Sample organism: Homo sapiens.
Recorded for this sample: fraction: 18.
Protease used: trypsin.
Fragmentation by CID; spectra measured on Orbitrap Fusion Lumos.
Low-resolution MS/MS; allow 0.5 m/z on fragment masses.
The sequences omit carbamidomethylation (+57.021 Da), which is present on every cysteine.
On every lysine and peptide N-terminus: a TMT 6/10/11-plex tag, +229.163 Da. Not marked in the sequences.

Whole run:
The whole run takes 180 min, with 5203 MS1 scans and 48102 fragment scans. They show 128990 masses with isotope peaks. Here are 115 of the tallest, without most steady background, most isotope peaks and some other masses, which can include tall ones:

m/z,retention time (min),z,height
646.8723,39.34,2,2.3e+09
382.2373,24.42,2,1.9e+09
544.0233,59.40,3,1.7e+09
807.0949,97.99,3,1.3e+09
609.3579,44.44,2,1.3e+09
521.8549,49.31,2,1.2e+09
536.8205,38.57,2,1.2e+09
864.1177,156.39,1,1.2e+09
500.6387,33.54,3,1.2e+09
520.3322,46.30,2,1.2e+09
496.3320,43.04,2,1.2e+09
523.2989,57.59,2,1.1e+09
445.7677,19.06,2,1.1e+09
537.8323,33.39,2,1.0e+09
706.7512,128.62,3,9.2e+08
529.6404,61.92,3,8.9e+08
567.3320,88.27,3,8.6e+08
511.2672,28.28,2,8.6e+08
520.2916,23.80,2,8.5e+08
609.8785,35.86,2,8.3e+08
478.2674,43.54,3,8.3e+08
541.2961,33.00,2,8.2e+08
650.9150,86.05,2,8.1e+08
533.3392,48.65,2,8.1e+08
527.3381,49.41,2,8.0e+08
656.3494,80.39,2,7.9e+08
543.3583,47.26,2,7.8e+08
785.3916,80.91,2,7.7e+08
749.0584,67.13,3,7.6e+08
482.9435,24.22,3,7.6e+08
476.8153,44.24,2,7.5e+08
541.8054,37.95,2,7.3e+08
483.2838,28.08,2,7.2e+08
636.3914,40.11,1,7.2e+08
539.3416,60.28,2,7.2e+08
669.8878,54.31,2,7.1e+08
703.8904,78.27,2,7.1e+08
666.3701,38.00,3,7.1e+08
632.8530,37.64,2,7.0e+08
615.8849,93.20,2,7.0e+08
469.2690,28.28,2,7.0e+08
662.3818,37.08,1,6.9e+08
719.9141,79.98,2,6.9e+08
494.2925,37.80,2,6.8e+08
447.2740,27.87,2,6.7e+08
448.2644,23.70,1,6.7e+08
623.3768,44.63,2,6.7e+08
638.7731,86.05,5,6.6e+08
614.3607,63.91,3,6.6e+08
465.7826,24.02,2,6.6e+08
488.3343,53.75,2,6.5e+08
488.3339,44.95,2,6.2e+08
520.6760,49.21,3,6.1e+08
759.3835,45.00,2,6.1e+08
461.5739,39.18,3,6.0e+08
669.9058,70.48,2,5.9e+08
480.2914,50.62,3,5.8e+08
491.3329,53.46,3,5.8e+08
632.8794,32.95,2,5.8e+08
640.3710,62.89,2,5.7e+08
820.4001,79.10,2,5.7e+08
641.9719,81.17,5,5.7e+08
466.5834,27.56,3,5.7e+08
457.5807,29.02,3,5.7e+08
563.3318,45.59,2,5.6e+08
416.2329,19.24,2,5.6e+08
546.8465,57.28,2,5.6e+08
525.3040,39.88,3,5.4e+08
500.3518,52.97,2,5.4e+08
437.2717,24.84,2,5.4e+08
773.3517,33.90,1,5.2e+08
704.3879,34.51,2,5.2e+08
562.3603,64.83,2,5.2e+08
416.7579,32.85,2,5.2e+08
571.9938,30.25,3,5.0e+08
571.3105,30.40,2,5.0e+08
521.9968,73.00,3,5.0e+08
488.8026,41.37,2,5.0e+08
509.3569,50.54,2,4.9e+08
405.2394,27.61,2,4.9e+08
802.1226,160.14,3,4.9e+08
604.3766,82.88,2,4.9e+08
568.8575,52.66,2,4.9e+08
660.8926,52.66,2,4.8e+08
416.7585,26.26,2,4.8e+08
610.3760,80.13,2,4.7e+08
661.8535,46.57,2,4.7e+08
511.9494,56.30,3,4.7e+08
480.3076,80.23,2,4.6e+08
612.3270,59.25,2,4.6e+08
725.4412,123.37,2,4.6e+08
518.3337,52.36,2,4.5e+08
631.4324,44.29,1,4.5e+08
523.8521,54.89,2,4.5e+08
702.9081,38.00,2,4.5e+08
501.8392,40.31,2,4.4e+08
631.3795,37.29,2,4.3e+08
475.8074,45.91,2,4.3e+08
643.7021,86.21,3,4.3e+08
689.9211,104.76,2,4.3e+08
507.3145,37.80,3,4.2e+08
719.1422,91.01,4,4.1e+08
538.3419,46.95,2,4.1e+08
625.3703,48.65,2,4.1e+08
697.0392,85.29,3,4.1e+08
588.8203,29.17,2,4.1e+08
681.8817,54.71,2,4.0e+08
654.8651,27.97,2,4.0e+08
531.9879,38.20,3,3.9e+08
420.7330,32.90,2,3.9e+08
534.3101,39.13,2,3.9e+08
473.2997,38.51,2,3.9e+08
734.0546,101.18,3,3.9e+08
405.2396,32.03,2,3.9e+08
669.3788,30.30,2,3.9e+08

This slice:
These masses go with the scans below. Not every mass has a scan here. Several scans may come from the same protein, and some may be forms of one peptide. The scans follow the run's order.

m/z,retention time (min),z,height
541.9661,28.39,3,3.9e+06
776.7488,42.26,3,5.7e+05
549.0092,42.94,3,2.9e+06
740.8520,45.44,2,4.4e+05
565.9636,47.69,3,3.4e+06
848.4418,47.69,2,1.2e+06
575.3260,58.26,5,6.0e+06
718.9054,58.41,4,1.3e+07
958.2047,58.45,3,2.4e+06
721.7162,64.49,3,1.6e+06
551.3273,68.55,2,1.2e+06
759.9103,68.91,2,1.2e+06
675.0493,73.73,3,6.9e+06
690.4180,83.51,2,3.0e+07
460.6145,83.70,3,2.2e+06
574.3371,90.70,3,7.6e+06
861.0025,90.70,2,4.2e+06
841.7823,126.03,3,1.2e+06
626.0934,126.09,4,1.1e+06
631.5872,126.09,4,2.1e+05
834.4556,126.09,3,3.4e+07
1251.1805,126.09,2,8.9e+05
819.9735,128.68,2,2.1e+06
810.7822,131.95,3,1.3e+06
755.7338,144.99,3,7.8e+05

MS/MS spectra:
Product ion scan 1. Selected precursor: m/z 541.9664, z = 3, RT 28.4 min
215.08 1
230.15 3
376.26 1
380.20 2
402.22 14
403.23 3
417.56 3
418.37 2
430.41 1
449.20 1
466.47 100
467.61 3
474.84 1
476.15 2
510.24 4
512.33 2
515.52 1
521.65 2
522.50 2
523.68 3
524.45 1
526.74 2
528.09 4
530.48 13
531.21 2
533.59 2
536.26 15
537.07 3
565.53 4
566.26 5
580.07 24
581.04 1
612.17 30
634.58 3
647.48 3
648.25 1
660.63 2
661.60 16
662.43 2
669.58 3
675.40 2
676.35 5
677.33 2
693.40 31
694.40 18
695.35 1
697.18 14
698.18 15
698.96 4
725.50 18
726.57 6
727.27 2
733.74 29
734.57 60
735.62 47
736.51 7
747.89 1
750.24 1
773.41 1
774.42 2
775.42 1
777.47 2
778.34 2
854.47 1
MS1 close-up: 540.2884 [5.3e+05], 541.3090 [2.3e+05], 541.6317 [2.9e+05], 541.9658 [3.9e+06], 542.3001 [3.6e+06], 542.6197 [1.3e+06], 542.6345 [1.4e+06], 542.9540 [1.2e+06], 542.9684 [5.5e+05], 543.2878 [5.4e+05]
Best hit: GDKGDQVYAGR
Confidence: very high, 99%
Source protein: Collagen alpha-1(XVII) chain (COL17A1, Q9UMD9)
Annotation: y(4) or b(5)^2+ at 466.47, y(6) at 693.40, y(9)^2+ at 612.17, b(7)^2+ at 580.07, b(10)^2+ at 725.50, y(6) isotope at 694.40, b(8)^2+ at 661.60, p-H2O^3+ at 536.26, b(2) at 402.22, b(9)^2+ at 697.18, b(6)^2+ at 530.48, y(5) at 565.53, y(10)^2+ at 669.58, b(2) isotope at 403.23

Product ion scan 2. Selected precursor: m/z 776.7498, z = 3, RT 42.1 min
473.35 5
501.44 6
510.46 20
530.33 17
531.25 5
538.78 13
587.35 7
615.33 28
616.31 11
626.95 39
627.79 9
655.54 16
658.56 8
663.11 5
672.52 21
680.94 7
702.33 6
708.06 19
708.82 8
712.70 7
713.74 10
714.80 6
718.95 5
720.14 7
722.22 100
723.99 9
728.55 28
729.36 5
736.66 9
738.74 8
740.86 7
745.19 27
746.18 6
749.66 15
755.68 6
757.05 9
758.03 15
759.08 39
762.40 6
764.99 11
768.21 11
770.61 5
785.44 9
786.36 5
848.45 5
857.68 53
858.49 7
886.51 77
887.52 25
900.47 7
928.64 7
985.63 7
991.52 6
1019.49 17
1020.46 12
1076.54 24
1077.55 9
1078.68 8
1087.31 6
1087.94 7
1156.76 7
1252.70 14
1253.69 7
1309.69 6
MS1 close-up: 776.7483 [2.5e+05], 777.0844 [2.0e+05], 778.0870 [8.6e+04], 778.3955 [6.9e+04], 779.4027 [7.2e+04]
Best hit: GAAGEP[Oxidation]GPHGPP[Oxidation]GVP[Oxidation]GSVGPK
Confidence: moderate, 70%
Source protein: Collagen alpha-1(XVII) chain (COL17A1, Q9UMD9), if the peptide is right
Annotation: b(14)^2+ at 722.22, y(7) at 886.51, y(16)^2+ at 857.68, y(11)^2+ at 626.95, b(5) at 615.33, y(7) isotope at 887.52, b(10) at 1076.54, b(13)^2+ at 672.52, b(9)^2+ at 510.46, y(3) at 530.33, b(9) at 1019.49, y(12)^2+ at 655.54, y(11) at 1252.70, b(10)^2+ at 538.78, b(9) isotope at 1020.46, b(5) isotope at 616.31, y(13)^2+ at 723.99, b(7) at 785.44, b(10) isotope at 1077.55, y(11) isotope at 1253.69, b(19)^2+ at 928.64, y(8) at 985.63, y(12) at 1309.69, a(9) at 991.52, y(16)-H2O^2+ at 848.45, y(3) isotope at 531.25, b(7) isotope at 786.36, y(2) at 473.35

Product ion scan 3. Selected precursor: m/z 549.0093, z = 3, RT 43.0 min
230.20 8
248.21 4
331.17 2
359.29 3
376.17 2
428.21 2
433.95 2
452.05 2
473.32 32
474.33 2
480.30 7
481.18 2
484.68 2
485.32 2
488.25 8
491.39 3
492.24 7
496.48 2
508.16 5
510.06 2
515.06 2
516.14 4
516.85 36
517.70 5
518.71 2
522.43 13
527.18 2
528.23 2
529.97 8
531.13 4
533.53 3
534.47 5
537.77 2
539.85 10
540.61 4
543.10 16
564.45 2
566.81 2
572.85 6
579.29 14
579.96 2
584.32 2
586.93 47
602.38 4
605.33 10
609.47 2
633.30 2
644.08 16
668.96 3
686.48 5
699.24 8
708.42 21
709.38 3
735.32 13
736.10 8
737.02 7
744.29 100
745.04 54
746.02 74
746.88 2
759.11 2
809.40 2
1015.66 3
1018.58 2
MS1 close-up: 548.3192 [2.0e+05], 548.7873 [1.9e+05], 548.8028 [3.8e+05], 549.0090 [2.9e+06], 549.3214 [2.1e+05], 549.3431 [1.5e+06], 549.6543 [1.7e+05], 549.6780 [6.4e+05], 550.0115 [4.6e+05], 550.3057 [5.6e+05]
Best hit: EEVVKEPK
Confidence: very high, 99%
Source protein: Cell cycle and apoptosis regulator protein 2 (CCAR2, Q8N163)
Annotation: b(6)^2+ at 586.93, y(2) at 473.32, y(7)^2+ at 644.08, p-H2O^3+ at 543.10, y(6)^2+ at 579.29, b(5)^2+ at 522.43, y(5)^2+ at 529.97, b(2) at 488.25, y(4)^2+ at 480.30, b(4) at 686.48, y(3) at 602.38, y(3)-H2O at 584.32, a(1) at 331.17, y(1) at 376.17, y(2) isotope at 474.33

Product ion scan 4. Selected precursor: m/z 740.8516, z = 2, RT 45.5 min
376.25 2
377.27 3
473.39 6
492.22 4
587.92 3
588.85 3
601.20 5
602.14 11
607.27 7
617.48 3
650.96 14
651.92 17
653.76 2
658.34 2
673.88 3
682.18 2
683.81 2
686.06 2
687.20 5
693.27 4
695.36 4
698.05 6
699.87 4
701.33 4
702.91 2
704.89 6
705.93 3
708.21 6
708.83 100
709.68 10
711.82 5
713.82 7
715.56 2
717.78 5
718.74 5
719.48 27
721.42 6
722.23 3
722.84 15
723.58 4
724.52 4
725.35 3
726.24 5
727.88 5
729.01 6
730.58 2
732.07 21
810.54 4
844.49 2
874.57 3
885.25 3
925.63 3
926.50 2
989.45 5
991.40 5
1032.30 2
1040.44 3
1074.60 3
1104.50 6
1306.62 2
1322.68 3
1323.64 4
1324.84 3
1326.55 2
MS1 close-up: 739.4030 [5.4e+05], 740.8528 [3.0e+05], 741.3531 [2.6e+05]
Best hit: LM[Oxidation]PTADDDMAR
Confidence: high, 90%
Source protein: Ubiquitin carboxyl-terminal hydrolase 24 (USP24, Q9UPU5)
Annotation: p-H2O^2+ at 732.07, y(5) at 607.27, b(8) at 1104.50, y(9) at 991.40, b(7) at 989.45, y(4) at 492.22, b(6) at 874.57, y(3) at 377.27, b(10) at 1306.62

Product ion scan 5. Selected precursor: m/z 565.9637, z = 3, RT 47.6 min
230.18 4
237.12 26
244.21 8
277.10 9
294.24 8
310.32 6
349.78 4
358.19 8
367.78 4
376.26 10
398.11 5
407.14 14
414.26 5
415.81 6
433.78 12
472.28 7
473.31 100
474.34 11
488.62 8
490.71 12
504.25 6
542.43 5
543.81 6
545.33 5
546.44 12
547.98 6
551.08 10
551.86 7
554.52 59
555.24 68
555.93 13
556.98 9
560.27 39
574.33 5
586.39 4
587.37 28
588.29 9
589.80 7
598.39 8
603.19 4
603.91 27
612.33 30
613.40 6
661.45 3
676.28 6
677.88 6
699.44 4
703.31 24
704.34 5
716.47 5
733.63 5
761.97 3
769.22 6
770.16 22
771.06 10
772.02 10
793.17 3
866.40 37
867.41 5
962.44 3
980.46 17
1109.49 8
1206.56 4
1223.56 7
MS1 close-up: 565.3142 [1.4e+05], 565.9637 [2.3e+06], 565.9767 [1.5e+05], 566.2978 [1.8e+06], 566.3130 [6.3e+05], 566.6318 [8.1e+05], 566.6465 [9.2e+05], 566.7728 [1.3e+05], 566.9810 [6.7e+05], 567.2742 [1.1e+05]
Best hit: AICEYNENPK
Confidence: very high, 99%
Source protein: X-linked retinitis pigmentosa GTPase regulator (RPGR, Q92834)
Annotation: y(2) at 473.31, b(7)^2+ at 555.24, p-H2O^3+ at 560.27, b(5) at 866.40, b(8)^2+ at 612.33, y(3) at 587.37, y(2)^2+ at 237.12, b(4) at 703.31, b(6) at 980.46, b(6)^2+ at 490.71, b(5)^2+ at 433.78, b(7)-H2O^2+ or a(3) at 546.44, y(2) isotope at 474.34, y(1) at 376.26, y(3) isotope at 588.29, y(1)-H2O at 358.19, b(7) at 1109.49, y(3)^2+ at 294.24, b(8) at 1223.56, y(5)^2+ at 415.81, b(5) isotope at 867.41, b(2) at 414.26, b(4) isotope at 704.34, y(4) at 716.47, b(3) at 574.33, b(8)-NH3 at 1206.56, y(4)-NH3 at 699.44, b(6)-H2O at 962.44

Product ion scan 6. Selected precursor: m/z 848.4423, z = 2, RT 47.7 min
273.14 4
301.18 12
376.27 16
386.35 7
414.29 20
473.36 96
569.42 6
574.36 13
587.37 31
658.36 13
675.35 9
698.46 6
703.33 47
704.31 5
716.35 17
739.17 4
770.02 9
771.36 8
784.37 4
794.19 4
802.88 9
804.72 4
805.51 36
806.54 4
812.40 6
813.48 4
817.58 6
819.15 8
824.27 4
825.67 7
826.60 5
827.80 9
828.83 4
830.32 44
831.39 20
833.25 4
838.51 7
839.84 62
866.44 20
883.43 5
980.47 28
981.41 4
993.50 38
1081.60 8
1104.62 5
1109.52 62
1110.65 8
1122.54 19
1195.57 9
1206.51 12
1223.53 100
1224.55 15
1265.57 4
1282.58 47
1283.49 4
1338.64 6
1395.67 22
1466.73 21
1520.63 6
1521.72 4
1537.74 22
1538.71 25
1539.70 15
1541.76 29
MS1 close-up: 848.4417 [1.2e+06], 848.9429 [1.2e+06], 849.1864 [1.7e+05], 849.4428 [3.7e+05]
The same neutral mass as scan 5, in a different charge state and at about the same time. Recurring here: scan 5's b(5), b(6), b(7), b(8), y(1), y(2), y(3) and y(4).
Best hit: AICEYNENPK
Confidence: very high, 99%
Source protein: X-linked retinitis pigmentosa GTPase regulator (RPGR, Q92834)
Annotation: b(8) at 1223.53, y(2) at 473.36, p-H2O^2+ at 839.84, b(7) at 1109.52, b(4) at 703.33, y(8) at 1282.58, y(5) at 830.32, y(6) at 993.50, y(3) at 587.37, b(6) at 980.47, y(9) at 1395.67, b(5) at 866.44, b(2) at 414.29, y(5) isotope at 831.39, y(7) at 1122.54, y(4) at 716.35, y(1) at 376.27, b(8) isotope at 1224.55, b(3) at 574.36, b(8)-NH3 at 1206.51, b(1) at 301.18, a(8) at 1195.57, a(4) at 675.35, b(7) isotope at 1110.65, a(7) at 1081.60, a(2) at 386.35, a(5) at 838.51, y(3)-H2O at 569.42, y(5)-H2O at 812.40, b(4) isotope at 704.31, y(7)-H2O at 1104.62, y(8)-NH3 at 1265.57, y(8) isotope at 1283.49, a(1) at 273.14, b(6) isotope at 981.41

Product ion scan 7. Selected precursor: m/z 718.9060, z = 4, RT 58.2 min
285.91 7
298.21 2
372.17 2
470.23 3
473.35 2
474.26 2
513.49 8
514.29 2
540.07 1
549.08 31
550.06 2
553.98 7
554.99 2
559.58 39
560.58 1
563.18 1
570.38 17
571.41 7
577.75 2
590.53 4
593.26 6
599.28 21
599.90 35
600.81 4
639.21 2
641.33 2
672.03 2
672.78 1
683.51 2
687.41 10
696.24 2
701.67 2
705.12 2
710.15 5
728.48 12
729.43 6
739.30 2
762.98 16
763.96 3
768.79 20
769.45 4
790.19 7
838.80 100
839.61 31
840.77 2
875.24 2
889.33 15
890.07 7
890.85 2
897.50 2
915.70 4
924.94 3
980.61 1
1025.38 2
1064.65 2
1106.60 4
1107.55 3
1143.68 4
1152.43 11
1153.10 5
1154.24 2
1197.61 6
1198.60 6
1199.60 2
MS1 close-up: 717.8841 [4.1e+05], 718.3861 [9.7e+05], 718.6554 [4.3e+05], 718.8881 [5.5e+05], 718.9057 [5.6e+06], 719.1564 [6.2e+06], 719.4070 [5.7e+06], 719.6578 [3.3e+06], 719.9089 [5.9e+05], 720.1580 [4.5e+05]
Best hit: AAPSTAPAEATPPKPGEAEAPPK
Confidence: very high, 99%
Source protein: BAG family molecular chaperone regulator 3 (BAG3, O95817)
Annotation: y(12)^2+ at 838.80, y(12)^3+ at 559.58, b(10)^2+ at 549.08, b(11)^2+ at 599.28, y(3) at 570.38, y(13)^2+ at 889.33, b(6) at 728.48, b(20)^2+ at 1152.43, b(13)-H2O^2+ at 687.41, b(9)^2+ at 513.49, y(3)^2+ at 285.91, y(3) isotope at 571.41, y(11)^2+ at 790.19, b(11) at 1197.61, b(6) isotope at 729.43, y(9)-H2O at 1106.60, b(14)^2+ at 875.24

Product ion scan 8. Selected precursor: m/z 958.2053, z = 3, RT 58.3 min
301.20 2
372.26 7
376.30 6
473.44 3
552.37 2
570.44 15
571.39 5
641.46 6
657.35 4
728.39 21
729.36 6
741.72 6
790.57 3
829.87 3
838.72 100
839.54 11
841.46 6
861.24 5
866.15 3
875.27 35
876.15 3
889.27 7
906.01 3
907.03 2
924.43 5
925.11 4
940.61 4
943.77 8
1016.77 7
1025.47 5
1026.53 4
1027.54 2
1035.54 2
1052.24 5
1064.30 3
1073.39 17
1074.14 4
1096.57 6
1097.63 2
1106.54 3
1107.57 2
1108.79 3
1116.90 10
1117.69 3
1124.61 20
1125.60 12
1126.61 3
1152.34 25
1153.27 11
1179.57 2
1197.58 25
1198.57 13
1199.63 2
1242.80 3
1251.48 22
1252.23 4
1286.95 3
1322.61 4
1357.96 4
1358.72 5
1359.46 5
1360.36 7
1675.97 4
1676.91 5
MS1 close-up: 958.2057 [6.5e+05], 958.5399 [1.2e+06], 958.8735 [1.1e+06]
The same neutral mass as scan 7, at another charge and at about the same time. Recurring here: scan 7's b(6), b(11), b(14)^2+, b(20)^2+, y(3) and y(12)^2+.
Best hit: AAPSTAPAEATPPKPGEAEAPPK
Confidence: very high, 99%
Source protein: BAG family molecular chaperone regulator 3 (BAG3, O95817)
Annotation: y(12)^2+ at 838.72, b(14)^2+ at 875.27, b(11) at 1197.58, b(20)^2+ at 1152.34, y(21)^2+ at 1251.48, b(6) at 728.39, y(9) at 1124.61, y(17)^2+ at 1073.39, y(3) at 570.44, b(11) isotope at 1198.57, y(9) isotope at 1125.60, b(19)^2+ at 1116.90, b(16)-NH3^2+ at 943.77, b(2) at 372.26, b(17)^2+ at 1016.77, y(4) at 641.46, y(1) at 376.30, y(6) at 841.46, b(10) at 1096.57, b(6) isotope at 729.36, y(12) isotope at 1676.91, b(9) at 1025.47, b(18)^2+ at 1052.24, y(3) isotope at 571.39, b(5) at 657.35, y(12) at 1675.97, b(9) isotope at 1026.53, y(18)^2+ at 1108.79, y(9)-H2O at 1106.54, y(2) at 473.44, b(11)-H2O at 1179.57, y(3)-H2O at 552.37, b(10) isotope at 1097.63, b(1) at 301.20

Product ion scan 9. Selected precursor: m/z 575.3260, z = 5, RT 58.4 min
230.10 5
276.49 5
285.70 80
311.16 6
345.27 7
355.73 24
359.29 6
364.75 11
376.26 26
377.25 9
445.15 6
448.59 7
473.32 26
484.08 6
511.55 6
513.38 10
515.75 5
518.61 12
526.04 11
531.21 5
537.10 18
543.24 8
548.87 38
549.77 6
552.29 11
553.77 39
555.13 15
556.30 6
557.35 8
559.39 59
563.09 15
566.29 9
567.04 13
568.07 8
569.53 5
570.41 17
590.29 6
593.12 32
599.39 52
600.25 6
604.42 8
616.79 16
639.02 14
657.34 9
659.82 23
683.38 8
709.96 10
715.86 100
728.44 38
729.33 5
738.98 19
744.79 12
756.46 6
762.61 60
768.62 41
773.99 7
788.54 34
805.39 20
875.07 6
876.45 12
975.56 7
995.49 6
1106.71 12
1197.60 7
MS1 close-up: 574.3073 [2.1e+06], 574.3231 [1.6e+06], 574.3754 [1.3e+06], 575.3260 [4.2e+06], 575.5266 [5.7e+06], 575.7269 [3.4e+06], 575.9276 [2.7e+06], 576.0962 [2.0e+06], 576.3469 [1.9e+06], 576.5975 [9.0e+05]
Same neutral mass as scan 8, at another charge and at about the same time. Recurring here: that scan's b(5), b(6), b(11), b(14)^2+, y(1), y(2) and y(3).
Best hit: AAPSTAPAEATPPKPGEAEAPPK
Confidence: very high, 99%
Source protein: BAG family molecular chaperone regulator 3 (BAG3, O95817)
Annotation: y(17)^3+ at 715.86, y(3)^2+ at 285.70, y(12)^3+ at 559.39, b(11)^2+ at 599.39, b(6) at 728.44, b(10)^2+ at 548.87, y(13)^3+ at 593.12, y(2) at 473.32, y(1) at 376.26, y(15)^3+ at 659.82, y(3) at 570.41, y(14)^3+ at 616.79, y(9)^2+ at 563.09, b(12)-H2O^2+ at 639.02, y(9)-H2O at 1106.71, y(3)-H2O at 552.29, b(6)^2+ at 364.75, b(9)^2+ at 513.38, b(5) at 657.34, y(1) isotope at 377.25, b(11) at 1197.60, y(1)-NH3 at 359.29, b(11)-H2O^2+ at 590.29, b(14)^2+ at 875.07, b(6) isotope at 729.33

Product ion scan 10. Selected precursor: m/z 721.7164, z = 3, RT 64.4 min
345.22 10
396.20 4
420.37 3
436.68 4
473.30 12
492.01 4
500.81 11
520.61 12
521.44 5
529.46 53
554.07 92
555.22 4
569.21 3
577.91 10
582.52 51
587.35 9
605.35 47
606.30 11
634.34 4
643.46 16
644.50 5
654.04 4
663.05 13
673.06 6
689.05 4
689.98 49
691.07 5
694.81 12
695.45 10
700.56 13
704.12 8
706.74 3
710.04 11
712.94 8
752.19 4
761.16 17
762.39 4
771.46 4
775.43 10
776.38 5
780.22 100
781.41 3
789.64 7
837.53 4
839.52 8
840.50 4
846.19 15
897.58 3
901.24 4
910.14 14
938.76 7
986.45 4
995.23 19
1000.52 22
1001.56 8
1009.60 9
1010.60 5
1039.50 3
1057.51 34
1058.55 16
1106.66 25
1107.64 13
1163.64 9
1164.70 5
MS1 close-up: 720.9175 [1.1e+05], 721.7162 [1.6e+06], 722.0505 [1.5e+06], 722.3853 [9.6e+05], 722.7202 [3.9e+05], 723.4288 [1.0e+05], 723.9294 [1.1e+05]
Best hit: GSSGSP[Oxidation]GPQGPP[Oxidation]GPVGLQGLR
Confidence: moderate, 75%
Source protein: Collagen alpha-1(XVII) chain (COL17A1, Q9UMD9), if the peptide is right
Annotation: y(16)^2+ at 780.22, y(11)^2+ at 554.07, b(10)^2+ at 529.46, y(12)^2+ at 582.52, b(5) at 605.35, b(10) at 1057.51, y(11) at 1106.66, b(9) at 1000.52, b(20)^2+ at 995.23, b(15)^2+ at 761.16, b(10) isotope at 1058.55, y(6) at 643.46, b(17)^2+ at 846.19, b(18)^2+ at 910.14, y(11) isotope at 1107.64, b(13)^2+ at 663.05, y(4) at 473.30, y(14)^2+ at 694.81, b(9)^2+ at 500.81, b(5) isotope at 606.30, b(7) at 775.43, b(11)^2+ at 577.91, y(3) at 345.22, y(12) at 1163.64, b(5)-H2O at 587.35, y(10) at 1009.60, y(8) at 839.52, b(9) isotope at 1001.56, b(16)^2+ at 789.64, y(12) isotope at 1164.70, y(10) isotope at 1010.60, b(7) isotope at 776.38, y(6) isotope at 644.50, y(8) isotope at 840.50, b(12)^2+ at 634.34, y(8)^2+ at 420.37, b(10)-H2O at 1039.50

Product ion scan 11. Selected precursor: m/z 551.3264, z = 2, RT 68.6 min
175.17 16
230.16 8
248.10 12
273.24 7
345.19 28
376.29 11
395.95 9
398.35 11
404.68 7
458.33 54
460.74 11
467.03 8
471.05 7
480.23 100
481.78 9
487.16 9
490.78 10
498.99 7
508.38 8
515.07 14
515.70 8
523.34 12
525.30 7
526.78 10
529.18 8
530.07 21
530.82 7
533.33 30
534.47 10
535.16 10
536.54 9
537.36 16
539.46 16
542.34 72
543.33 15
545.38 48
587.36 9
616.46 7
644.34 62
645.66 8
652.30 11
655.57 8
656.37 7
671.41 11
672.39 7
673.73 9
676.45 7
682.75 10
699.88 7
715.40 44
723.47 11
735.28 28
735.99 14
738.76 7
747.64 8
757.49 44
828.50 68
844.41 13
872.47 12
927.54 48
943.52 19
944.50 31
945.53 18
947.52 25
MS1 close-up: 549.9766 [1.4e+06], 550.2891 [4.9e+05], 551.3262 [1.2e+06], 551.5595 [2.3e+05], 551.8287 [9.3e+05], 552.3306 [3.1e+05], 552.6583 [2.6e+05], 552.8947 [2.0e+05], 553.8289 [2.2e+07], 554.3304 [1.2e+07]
Best hit: DGIEALVR
Confidence: very high, 99%
Source protein: F-box/LRR-repeat protein 2 (FBXL2, Q9UKC9)
Annotation: p-H2O^2+ at 542.34, b(6) at 828.50, b(4) at 644.34, y(4) at 458.33, b(7) at 927.54, b(5) at 715.40, y(7) at 757.49, b(1) at 345.19, y(1) at 175.17, y(5) at 587.36, a(4) at 616.46

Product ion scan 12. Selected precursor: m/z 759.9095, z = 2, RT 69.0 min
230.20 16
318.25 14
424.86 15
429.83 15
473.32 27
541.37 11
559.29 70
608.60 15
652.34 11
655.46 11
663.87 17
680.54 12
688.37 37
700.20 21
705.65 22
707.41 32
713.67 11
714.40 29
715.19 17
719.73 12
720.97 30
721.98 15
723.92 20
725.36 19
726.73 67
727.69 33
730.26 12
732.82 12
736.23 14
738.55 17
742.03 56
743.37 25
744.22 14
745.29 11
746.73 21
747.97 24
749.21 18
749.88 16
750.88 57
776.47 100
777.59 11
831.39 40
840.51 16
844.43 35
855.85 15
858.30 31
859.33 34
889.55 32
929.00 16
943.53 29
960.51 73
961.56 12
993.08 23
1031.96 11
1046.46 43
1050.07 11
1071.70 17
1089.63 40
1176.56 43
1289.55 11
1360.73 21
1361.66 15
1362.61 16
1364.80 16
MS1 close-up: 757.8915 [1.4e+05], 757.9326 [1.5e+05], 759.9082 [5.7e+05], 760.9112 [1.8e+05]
Best hit: ITDEGVVQICR
Confidence: very high, 99%
Source protein: F-box/LRR-repeat protein 2 (FBXL2, Q9UKC9)
Annotation: y(8) at 960.51, b(3) at 559.29, p-H2O^2+ at 750.88, y(10) at 1176.56, y(7) at 831.39, b(4) at 688.37, b(6) at 844.43, b(7) at 943.53, b(8) at 1071.70, y(8) isotope at 961.56, b(3)-H2O at 541.37

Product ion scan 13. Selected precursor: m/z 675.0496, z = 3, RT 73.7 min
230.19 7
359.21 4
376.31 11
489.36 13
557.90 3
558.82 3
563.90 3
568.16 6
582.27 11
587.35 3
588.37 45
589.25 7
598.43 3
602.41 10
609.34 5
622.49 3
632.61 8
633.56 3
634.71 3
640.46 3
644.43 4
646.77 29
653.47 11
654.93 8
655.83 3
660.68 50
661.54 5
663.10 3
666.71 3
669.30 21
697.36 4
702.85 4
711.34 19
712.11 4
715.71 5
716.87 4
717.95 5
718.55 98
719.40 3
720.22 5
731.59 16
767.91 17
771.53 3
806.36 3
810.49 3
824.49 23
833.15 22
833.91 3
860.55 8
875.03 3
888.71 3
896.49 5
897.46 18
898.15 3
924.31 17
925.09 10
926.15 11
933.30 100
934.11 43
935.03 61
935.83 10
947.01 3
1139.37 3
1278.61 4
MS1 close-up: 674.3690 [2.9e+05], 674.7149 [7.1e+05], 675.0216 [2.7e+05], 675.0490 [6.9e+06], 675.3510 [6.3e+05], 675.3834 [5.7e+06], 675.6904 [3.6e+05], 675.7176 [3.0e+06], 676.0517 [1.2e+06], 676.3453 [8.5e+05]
Best hit: ENDSMKEELLK
Confidence: very high, 99%
Source protein: Microtubule cross-linking factor 2 (MTCL2, O94964)
Annotation: y(8)^2+ at 718.55, b(3) at 588.37, b(7)^2+ at 646.77, y(10)^2+ at 833.15, p-H2O^3+ at 669.30, b(8)^2+ at 711.34, b(9)^2+ at 767.91, y(4) at 731.59, y(2) at 489.36, b(6)^2+ at 582.27, y(1) at 376.31, y(3) at 602.41, y(5) at 860.55, b(3) isotope at 589.25, y(6)^2+ at 609.34, b(1) at 359.21, b(5) at 806.36

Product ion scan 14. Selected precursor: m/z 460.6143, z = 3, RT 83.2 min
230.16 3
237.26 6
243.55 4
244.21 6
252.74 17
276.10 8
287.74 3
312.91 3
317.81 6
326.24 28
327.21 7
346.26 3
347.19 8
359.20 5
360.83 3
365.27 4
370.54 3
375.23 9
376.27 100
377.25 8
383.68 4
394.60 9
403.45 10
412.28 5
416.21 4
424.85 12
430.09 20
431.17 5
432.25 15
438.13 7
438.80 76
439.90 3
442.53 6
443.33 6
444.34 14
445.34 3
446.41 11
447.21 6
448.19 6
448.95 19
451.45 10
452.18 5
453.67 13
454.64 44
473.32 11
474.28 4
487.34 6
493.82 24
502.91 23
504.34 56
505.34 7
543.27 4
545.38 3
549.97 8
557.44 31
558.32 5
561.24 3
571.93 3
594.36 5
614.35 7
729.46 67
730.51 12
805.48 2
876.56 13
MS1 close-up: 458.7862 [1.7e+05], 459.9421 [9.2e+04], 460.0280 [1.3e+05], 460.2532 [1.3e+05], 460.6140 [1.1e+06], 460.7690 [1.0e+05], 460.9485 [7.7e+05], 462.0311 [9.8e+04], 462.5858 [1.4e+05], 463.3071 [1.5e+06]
Best hit: TIIGDFQK
Confidence: very high, 99%
Source protein: Synapse-associated protein 1 (SYAP1, Q96A49)
Annotation: y(1) at 376.27, b(6)^2+ at 438.80, b(5) at 729.46, y(2) at 504.34, p-H2O^3+ at 454.64, b(3) at 557.44, y(3)^2+ at 326.24, b(7)-H2O^2+ at 493.82, b(7)^2+ at 502.91, y(2)^2+ at 252.74, b(2) at 444.34, b(6) at 876.56, b(5) isotope at 730.51, y(5)-H2O^2+ at 403.45, y(1) isotope at 377.25, y(2) isotope at 505.34, b(4) at 614.35, y(2)-NH3 at 487.34, y(5)^2+ at 412.28, b(3) isotope at 558.32, b(5)^2+ at 365.27, b(2) isotope at 445.34, y(5)-H2O at 805.48

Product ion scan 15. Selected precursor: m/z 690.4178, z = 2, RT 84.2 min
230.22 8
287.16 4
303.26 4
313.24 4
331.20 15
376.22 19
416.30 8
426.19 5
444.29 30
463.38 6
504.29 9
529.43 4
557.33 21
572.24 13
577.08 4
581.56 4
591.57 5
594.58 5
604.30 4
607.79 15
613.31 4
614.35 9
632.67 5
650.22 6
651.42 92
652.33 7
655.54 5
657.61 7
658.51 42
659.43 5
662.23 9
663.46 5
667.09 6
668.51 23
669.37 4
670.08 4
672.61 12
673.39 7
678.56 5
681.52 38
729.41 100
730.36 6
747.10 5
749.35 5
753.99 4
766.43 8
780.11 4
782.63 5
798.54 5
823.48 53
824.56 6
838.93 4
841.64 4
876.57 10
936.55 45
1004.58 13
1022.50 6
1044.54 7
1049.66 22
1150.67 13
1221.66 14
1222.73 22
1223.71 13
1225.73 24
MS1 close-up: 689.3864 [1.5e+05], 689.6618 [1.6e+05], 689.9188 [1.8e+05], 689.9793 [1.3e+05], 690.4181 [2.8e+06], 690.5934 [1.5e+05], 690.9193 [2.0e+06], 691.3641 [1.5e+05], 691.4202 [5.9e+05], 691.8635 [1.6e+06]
Same neutral mass as scan 14, at another charge. The peaks in common include that scan's b(2), b(3), b(4), b(5), b(6), y(1) and y(2).
Best hit: TIIGDFQK
Confidence: very high, 99%
Source protein: Synapse-associated protein 1 (SYAP1, Q96A49)
Annotation: b(5) at 729.41, y(3) at 651.42, y(5) at 823.48, y(6) at 936.55, p-H2O^2+ at 681.52, b(2) at 444.29, y(7) at 1049.66, b(3) at 557.33, y(1) at 376.22, b(1) at 331.20, b(7) at 1004.58, b(6) at 876.57, b(4) at 614.35, y(2) at 504.29, y(4) at 766.43, a(2) at 416.30, y(3) isotope at 652.33, b(5) isotope at 730.36, y(5) isotope at 824.56, y(4)-NH3 at 749.35, b(2)-H2O at 426.19, a(3) at 529.43, a(1) at 303.26

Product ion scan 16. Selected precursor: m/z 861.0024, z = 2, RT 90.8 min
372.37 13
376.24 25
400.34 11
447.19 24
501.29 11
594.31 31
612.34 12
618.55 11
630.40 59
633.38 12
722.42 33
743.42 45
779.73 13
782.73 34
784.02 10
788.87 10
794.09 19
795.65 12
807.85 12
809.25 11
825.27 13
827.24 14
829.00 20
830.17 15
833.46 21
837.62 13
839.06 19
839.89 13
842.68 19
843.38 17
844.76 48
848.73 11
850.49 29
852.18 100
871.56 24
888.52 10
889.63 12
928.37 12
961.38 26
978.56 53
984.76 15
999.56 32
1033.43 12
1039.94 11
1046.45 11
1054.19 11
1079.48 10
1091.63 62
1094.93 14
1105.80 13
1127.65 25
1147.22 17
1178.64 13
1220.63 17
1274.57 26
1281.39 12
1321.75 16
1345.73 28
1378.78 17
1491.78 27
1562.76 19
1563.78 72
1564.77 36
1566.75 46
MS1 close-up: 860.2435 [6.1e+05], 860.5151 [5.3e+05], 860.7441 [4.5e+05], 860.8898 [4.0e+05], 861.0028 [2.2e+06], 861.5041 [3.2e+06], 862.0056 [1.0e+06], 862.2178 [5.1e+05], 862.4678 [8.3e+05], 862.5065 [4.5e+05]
Best hit: GLTELQQQFAK
Confidence: very high, 99%
Source protein: Microtubule cross-linking factor 2 (MTCL2, O94964)
Annotation: p-H2O^2+ at 852.18, y(7) at 1091.63, b(4) at 630.40, y(6) at 978.56, b(5) at 743.42, y(4) at 722.42, b(7) at 999.56, y(3) at 594.31, y(5) at 850.49, b(10) at 1345.73, b(9) at 1274.57, b(8) at 1127.65, y(1) at 376.24, y(2) at 447.19, b(6) at 871.56, y(5)-NH3 at 833.46, y(8) at 1220.63, y(9) at 1321.75, b(4)-H2O at 612.34, b(2) at 400.34, b(3) at 501.29

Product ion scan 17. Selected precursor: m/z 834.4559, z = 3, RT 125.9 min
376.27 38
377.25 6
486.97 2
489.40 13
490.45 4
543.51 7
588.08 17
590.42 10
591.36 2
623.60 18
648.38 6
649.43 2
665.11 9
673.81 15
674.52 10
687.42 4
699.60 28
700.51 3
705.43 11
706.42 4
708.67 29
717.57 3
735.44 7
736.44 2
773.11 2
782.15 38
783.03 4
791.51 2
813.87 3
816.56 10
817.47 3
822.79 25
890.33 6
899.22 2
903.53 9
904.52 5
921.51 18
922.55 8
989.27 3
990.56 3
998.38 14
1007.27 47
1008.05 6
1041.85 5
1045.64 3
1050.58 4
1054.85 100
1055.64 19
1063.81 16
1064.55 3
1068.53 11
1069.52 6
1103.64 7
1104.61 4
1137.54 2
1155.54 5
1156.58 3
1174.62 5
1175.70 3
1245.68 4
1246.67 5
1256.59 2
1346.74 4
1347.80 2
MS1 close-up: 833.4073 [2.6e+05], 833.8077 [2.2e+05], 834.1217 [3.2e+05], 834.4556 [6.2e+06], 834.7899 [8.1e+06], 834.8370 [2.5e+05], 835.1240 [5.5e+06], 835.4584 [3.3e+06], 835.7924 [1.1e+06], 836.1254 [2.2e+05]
Best hit: VFTASPASIAATSFSEDTLK
Confidence: very high, 99%
Source protein: Collagen alpha-1(XVII) chain (COL17A1, Q9UMD9)
Annotation: b(19)-H2O^2+ at 1054.85, b(18)^2+ at 1007.27, b(14)-H2O^2+ at 782.15, y(1) at 376.27, b(13)-H2O^2+ at 708.67, y(6) at 921.51, b(11)^2+ at 623.60, b(10)^2+ at 588.08, b(19)^2+ at 1063.81, b(12)^2+ at 673.81, y(2) at 489.40, y(7) at 1068.53, y(4) at 705.43, y(3) at 590.42, y(5)-H2O at 816.56, b(7) at 903.53, y(6) isotope at 922.55, b(5) at 735.44, b(9) at 1103.64, y(7) isotope at 1069.52, y(1) isotope at 377.25, b(4) at 648.38, b(10) at 1174.62, y(8) at 1155.54, b(11) at 1245.68, y(4)-H2O at 687.42, b(9) isotope at 1104.61, y(7)-H2O at 1050.58, y(4) isotope at 706.42, y(2) isotope at 490.45, b(12) at 1346.74, b(10) isotope at 1175.70, b(8) at 990.56, y(8) isotope at 1156.58, b(12) isotope at 1347.80, y(3) isotope at 591.36, y(9) at 1256.59, b(5) isotope at 736.44, b(4) isotope at 649.43

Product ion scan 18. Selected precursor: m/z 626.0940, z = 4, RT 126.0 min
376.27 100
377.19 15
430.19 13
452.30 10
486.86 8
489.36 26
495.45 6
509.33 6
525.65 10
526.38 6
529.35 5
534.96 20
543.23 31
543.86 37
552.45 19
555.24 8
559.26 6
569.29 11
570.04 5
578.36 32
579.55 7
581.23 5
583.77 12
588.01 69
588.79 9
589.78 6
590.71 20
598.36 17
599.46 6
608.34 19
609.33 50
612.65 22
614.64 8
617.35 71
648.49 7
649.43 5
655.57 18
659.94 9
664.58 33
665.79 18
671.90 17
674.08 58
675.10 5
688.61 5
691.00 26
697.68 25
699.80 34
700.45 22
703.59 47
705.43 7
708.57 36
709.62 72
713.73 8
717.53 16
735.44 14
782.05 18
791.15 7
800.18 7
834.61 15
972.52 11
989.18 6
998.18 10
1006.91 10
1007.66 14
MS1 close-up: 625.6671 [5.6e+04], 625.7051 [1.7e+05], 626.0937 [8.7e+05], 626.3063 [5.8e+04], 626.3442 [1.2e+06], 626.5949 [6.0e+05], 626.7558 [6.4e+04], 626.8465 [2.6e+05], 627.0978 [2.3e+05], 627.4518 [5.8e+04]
The same neutral mass as scan 17, at another charge and at about the same time. Shared peaks include that scan's b(4), b(5), b(10)^2+, b(12)^2+, b(18)^2+, y(1), y(2) and y(4).
Best hit: VFTASPASIAATSFSEDTLK
Confidence: very high, 99%
Source protein: Collagen alpha-1(XVII) chain (COL17A1, Q9UMD9)
Annotation: y(1) at 376.27, b(10)^2+ at 588.01, b(12)^2+ at 674.08, b(13)-H2O^2+ at 708.57, y(11)^2+ at 699.80, y(10)^2+ at 664.58, y(8)^2+ at 578.36, y(2) at 489.36, y(7)^2+ at 534.96, b(14)-H2O^2+ at 782.05, b(13)^2+ or b(5)-H2O at 717.53, y(1) isotope at 377.19, y(5) or b(15)^2+ at 834.61, b(5) at 735.44, b(8)-H2O at 972.52, b(18)-H2O^2+ at 998.18, b(18)^2+ at 1006.91, b(4) at 648.49, y(4) at 705.43, y(13)^2+ at 800.18, b(3)-H2O at 559.26

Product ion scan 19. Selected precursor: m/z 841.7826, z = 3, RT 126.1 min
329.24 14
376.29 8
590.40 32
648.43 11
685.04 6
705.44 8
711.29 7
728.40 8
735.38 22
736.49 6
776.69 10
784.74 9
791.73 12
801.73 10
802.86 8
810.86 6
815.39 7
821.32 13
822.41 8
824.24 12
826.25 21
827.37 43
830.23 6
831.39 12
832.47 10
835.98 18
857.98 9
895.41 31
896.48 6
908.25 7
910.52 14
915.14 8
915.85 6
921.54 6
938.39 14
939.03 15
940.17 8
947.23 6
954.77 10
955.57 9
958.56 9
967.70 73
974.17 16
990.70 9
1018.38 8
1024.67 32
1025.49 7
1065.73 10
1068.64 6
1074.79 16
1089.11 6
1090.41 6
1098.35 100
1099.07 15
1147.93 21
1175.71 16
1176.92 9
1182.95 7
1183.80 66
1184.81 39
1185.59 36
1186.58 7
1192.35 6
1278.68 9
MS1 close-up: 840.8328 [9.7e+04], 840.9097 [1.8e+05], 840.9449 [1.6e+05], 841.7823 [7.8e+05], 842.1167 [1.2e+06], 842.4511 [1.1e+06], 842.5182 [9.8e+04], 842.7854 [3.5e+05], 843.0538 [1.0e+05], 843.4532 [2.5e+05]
Against scan 18, the neutral mass is about 21.98 Da heavier. Recurring here: that scan's b(4), b(5), y(1) and y(4). Shifted by that mass, divided by the ion's charge: scan 18's y(13)^2+ to 810.86.
Best hit: VFTASPASIAATSFSEDTLK + a sodium ion in place of a proton (+21.982 Da) (site open)
Confidence: high, 90%
Source protein: Collagen alpha-1(XVII) chain (COL17A1, Q9UMD9)
Annotation: y(19)^2+ at 1098.35, b(17)^2+ at 967.70, y(18)^2+ at 1024.67, y(3) at 590.40, y(15)^2+ at 895.41, b(5) at 735.38, p-H2O^3+ at 835.98, y(17)^2+ at 974.17, b(19)^2+ at 1074.79, y(16)^2+ at 938.39, b(1) at 329.24, b(4) at 648.43, b(19)-H2O^2+ at 1065.73, b(8) at 990.70, b(17)-H2O^2+ at 958.56, y(9) at 1278.68, y(4) at 705.44, y(1) at 376.29, y(19)-H2O^2+ at 1089.11, b(5) isotope at 736.49, y(7) at 1090.41, y(13)^2+ at 810.86

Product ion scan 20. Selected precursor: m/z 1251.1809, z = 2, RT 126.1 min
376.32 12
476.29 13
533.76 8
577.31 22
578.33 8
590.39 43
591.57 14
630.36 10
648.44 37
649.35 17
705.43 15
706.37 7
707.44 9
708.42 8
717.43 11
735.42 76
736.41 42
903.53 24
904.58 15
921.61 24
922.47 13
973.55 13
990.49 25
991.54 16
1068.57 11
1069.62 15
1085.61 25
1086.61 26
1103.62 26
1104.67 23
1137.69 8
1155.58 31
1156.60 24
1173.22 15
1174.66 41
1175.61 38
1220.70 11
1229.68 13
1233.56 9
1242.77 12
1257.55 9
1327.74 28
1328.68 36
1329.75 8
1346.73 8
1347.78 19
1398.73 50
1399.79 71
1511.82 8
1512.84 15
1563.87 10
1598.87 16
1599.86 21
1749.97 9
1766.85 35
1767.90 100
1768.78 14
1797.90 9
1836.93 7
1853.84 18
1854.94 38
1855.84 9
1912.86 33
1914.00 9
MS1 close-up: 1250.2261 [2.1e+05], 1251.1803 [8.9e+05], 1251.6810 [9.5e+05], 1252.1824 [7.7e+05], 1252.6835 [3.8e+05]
The same neutral mass as scan 18, at another charge and at about the same time. Recurring here: scan 18's b(4), b(5), y(1) and y(4).
Best hit: VFTASPASIAATSFSEDTLK
Confidence: very high, 99%
Source protein: Collagen alpha-1(XVII) chain (COL17A1, Q9UMD9)
Annotation: b(5) at 735.42, y(11) at 1398.73, y(3) at 590.39, b(5) isotope at 736.41, b(10) at 1174.66, b(10) isotope at 1175.61, b(4) at 648.44, b(12)-H2O at 1328.68, y(15) at 1766.85, y(8) at 1155.58, y(10) at 1327.74, b(9) at 1103.62, b(9)-H2O at 1085.61, b(8) at 990.49, y(8) isotope at 1156.60, y(6) at 921.61, b(7) at 903.53, b(3) at 577.31, y(16) at 1853.84, b(4) isotope at 649.35, y(13) at 1598.87, b(8) isotope at 991.54, y(4) at 705.43, b(7) isotope at 904.58, y(3) isotope at 591.57, y(6) isotope at 922.47, b(2) at 476.29, b(8)-NH3 at 973.55, y(1) at 376.32, y(7) at 1068.57, b(5)-H2O at 717.43, b(4)-H2O at 630.36, y(15)-NH3 at 1749.97, a(5) at 707.44, b(12)-H2O isotope at 1329.75, b(12) at 1346.73, y(12) at 1511.82, y(8)-H2O at 1137.69, b(3) isotope at 578.33, y(16)-NH3 at 1836.93, y(4) isotope at 706.37

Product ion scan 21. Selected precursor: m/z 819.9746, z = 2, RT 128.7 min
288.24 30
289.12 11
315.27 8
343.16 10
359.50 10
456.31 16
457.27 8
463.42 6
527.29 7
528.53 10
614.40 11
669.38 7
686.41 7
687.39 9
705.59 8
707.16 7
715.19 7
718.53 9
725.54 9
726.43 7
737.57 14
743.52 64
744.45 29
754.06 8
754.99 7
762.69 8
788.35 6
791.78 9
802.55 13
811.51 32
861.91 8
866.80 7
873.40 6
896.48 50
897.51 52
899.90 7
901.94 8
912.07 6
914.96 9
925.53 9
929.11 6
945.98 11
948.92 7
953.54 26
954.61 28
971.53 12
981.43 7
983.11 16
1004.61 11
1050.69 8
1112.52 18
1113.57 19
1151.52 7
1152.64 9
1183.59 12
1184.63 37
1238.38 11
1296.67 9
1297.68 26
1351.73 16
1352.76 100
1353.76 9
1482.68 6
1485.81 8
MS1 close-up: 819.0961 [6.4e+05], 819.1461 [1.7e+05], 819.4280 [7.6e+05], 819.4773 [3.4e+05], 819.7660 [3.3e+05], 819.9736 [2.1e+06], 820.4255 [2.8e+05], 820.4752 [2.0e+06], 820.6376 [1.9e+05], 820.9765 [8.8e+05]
Best hit: LLASEPLPWDLR
Confidence: very high, 99%
Source protein: Receptor-interacting serine/threonine-protein kinase 4 (RIPK4, P57078)
Annotation: b(5) at 743.52, y(7) at 896.48, y(2) at 288.24, b(5) isotope at 744.45, b(7) at 953.54, y(9) at 1112.52, b(2) at 456.31, b(10) at 1351.73, y(10) at 1183.59, b(4) at 614.40, b(1) at 343.16, b(5)-H2O at 725.54, a(7) at 925.53, y(11) at 1296.67, b(8) at 1050.69, a(1) at 315.27, y(5) at 686.41, b(3) at 527.29, y(5)-NH3 at 669.38

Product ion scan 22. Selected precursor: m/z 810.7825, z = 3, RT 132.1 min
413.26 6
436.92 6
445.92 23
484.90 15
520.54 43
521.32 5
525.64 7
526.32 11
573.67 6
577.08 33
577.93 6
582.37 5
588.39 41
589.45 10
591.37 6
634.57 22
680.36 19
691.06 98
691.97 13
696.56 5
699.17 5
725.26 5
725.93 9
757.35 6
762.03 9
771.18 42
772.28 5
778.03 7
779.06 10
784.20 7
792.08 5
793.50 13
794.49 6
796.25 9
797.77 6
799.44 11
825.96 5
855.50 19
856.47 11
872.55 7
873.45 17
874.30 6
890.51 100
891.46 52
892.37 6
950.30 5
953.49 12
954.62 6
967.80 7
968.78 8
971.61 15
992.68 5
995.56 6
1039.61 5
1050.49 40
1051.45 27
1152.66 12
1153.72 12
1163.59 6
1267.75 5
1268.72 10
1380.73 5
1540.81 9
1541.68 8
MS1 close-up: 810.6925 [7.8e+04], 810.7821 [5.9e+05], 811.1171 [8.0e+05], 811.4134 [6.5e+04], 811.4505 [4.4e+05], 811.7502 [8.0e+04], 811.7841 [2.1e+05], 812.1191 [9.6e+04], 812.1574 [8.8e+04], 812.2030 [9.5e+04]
Best hit: SASIPGILALDLCPSDTNK
Confidence: very high, 99%
Source protein: Pre-mRNA-processing factor 19 (PRPF19, Q9UMS4)
Annotation: y(6) at 890.51, b(12)^2+ at 691.06, y(6) isotope at 891.46, b(9)^2+ at 520.54, b(13)^2+ at 771.18, b(4) at 588.39, y(7) at 1050.49, b(10)^2+ at 577.08, y(7) isotope at 1051.45, y(6)^2+ at 445.92, b(11)^2+ at 634.57, b(7) at 855.50, y(14)^2+ or y(6)-NH3 at 873.45, b(8)^2+ at 484.90, y(5) at 793.50, b(10) at 1152.66, b(7) isotope at 856.47, b(4) isotope at 589.45, b(13) at 1540.81, b(13)-H2O^2+ at 762.03, b(13) isotope at 1541.68, y(6)-H2O at 872.55, y(3) at 591.37, y(5) isotope at 794.49, y(8) at 1163.59, b(9) at 1039.61, b(11) at 1267.75, y(10)^2+ at 696.56, b(12) at 1380.73, y(8)^2+ at 582.37

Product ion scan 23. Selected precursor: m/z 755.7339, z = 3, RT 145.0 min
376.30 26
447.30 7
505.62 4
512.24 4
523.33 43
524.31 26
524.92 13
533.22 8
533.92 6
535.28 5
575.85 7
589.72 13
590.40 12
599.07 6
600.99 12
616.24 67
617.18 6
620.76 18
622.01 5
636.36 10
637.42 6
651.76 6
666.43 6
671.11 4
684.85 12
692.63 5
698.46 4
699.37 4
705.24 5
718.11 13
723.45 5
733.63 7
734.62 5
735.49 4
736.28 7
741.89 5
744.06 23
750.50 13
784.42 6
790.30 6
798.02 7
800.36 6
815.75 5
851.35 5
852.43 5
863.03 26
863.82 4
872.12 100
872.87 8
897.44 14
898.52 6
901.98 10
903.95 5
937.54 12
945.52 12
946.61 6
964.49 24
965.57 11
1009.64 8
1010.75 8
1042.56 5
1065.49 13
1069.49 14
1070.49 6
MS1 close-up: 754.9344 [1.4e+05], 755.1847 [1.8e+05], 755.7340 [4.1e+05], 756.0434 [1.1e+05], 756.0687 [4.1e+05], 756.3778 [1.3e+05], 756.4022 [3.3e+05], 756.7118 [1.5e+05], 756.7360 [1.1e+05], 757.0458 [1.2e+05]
Best hit: LESYEITMN[Deamidated]GFNLFK
Confidence: high, 95%
Source protein: Ubiquitin carboxyl-terminal hydrolase 24 (USP24, Q9UPU5)
Annotation: b(13)^2+ at 872.12, y(2) at 523.33, y(1) at 376.30, b(13)-H2O^2+ at 863.03, b(6) at 964.49, y(7) at 1069.49, y(5) or y(13)^2+ at 897.44, y(4) at 750.50, b(8)-H2O^2+ at 589.72, b(7) at 1065.49, y(8)^2+ at 600.99, b(10)^2+ at 684.85, b(14)^2+ at 945.52, y(6)-NH3 at 937.54, b(6) isotope at 965.57, y(3) at 636.36, b(7)^2+ at 533.22, y(7) isotope at 1070.49, b(5) at 851.35, y(7)^2+ at 535.28

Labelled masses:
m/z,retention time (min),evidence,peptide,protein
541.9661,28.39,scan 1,GDKGDQVYAGR,COL17A1
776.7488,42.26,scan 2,GAAGEP[Oxidation]GPHGPP[Oxidation]GVP[Oxidation]GSVGPK (uncertain),"COL17A1, if the peptide is right"
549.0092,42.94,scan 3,EEVVKEPK,CCAR2
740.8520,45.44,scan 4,LM[Oxidation]PTADDDMAR,USP24
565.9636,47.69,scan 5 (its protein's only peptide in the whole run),AICEYNENPK,RPGR (rests on one peptide)
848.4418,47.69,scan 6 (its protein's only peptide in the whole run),AICEYNENPK,RPGR (rests on one peptide)
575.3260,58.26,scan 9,AAPSTAPAEATPPKPGEAEAPPK,BAG3
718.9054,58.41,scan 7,AAPSTAPAEATPPKPGEAEAPPK,BAG3
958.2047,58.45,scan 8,AAPSTAPAEATPPKPGEAEAPPK,BAG3
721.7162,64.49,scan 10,GSSGSP[Oxidation]GPQGPP[Oxidation]GPVGLQGLR (uncertain),"COL17A1, if the peptide is right"
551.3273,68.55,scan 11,DGIEALVR,FBXL2
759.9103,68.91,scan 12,ITDEGVVQICR,FBXL2
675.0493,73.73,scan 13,ENDSMKEELLK,MTCL2
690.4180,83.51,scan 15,TIIGDFQK,SYAP1
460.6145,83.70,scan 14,TIIGDFQK,SYAP1
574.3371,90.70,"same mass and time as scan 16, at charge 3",GLTELQQQFAK,MTCL2
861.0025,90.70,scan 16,GLTELQQQFAK,MTCL2
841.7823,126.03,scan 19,VFTASPASIAATSFSEDTLK with a sodium ion in place of a proton (+21.982 Da) (unlocalised),COL17A1
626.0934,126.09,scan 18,VFTASPASIAATSFSEDTLK,COL17A1
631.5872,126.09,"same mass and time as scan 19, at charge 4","VFTASPASIAATSFSEDTLK, carrying a sodium ion in place of a proton (+21.982 Da) at an undetermined site",COL17A1
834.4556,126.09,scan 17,VFTASPASIAATSFSEDTLK,COL17A1
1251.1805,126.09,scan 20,VFTASPASIAATSFSEDTLK,COL17A1
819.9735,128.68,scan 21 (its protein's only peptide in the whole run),LLASEPLPWDLR,RIPK4 (rests on one peptide)
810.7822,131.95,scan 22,SASIPGILALDLCPSDTNK,PRPF19
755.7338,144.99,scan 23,LESYEITMN[Deamidated]GFNLFK,USP24

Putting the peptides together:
- Scans 1, 17, 18, 19 and 20: 2 peptides of Collagen alpha-1(XVII) chain (COL17A1, Q9UMD9). These scans cover residues 370-389 and 1477-1487 of its 1497 residues. Scans 2 and 10 may belong here too.
- Scans 4 and 23: 2 peptides of Ubiquitin carboxyl-terminal hydrolase 24 (USP24, Q9UPU5). These scans cover residues 779-793 and 1185-1195 of its 2620 residues.
- Scans 11 and 12: 2 peptides of F-box/LRR-repeat protein 2 (FBXL2, Q9UKC9). These scans cover residues 172-179 and 221-231 of its 423 residues.
- Scans 13 and 16: 2 peptides of Microtubule cross-linking factor 2 (MTCL2, O94964). These scans cover residues 408-418 and 1001-1011 of its 1661 residues.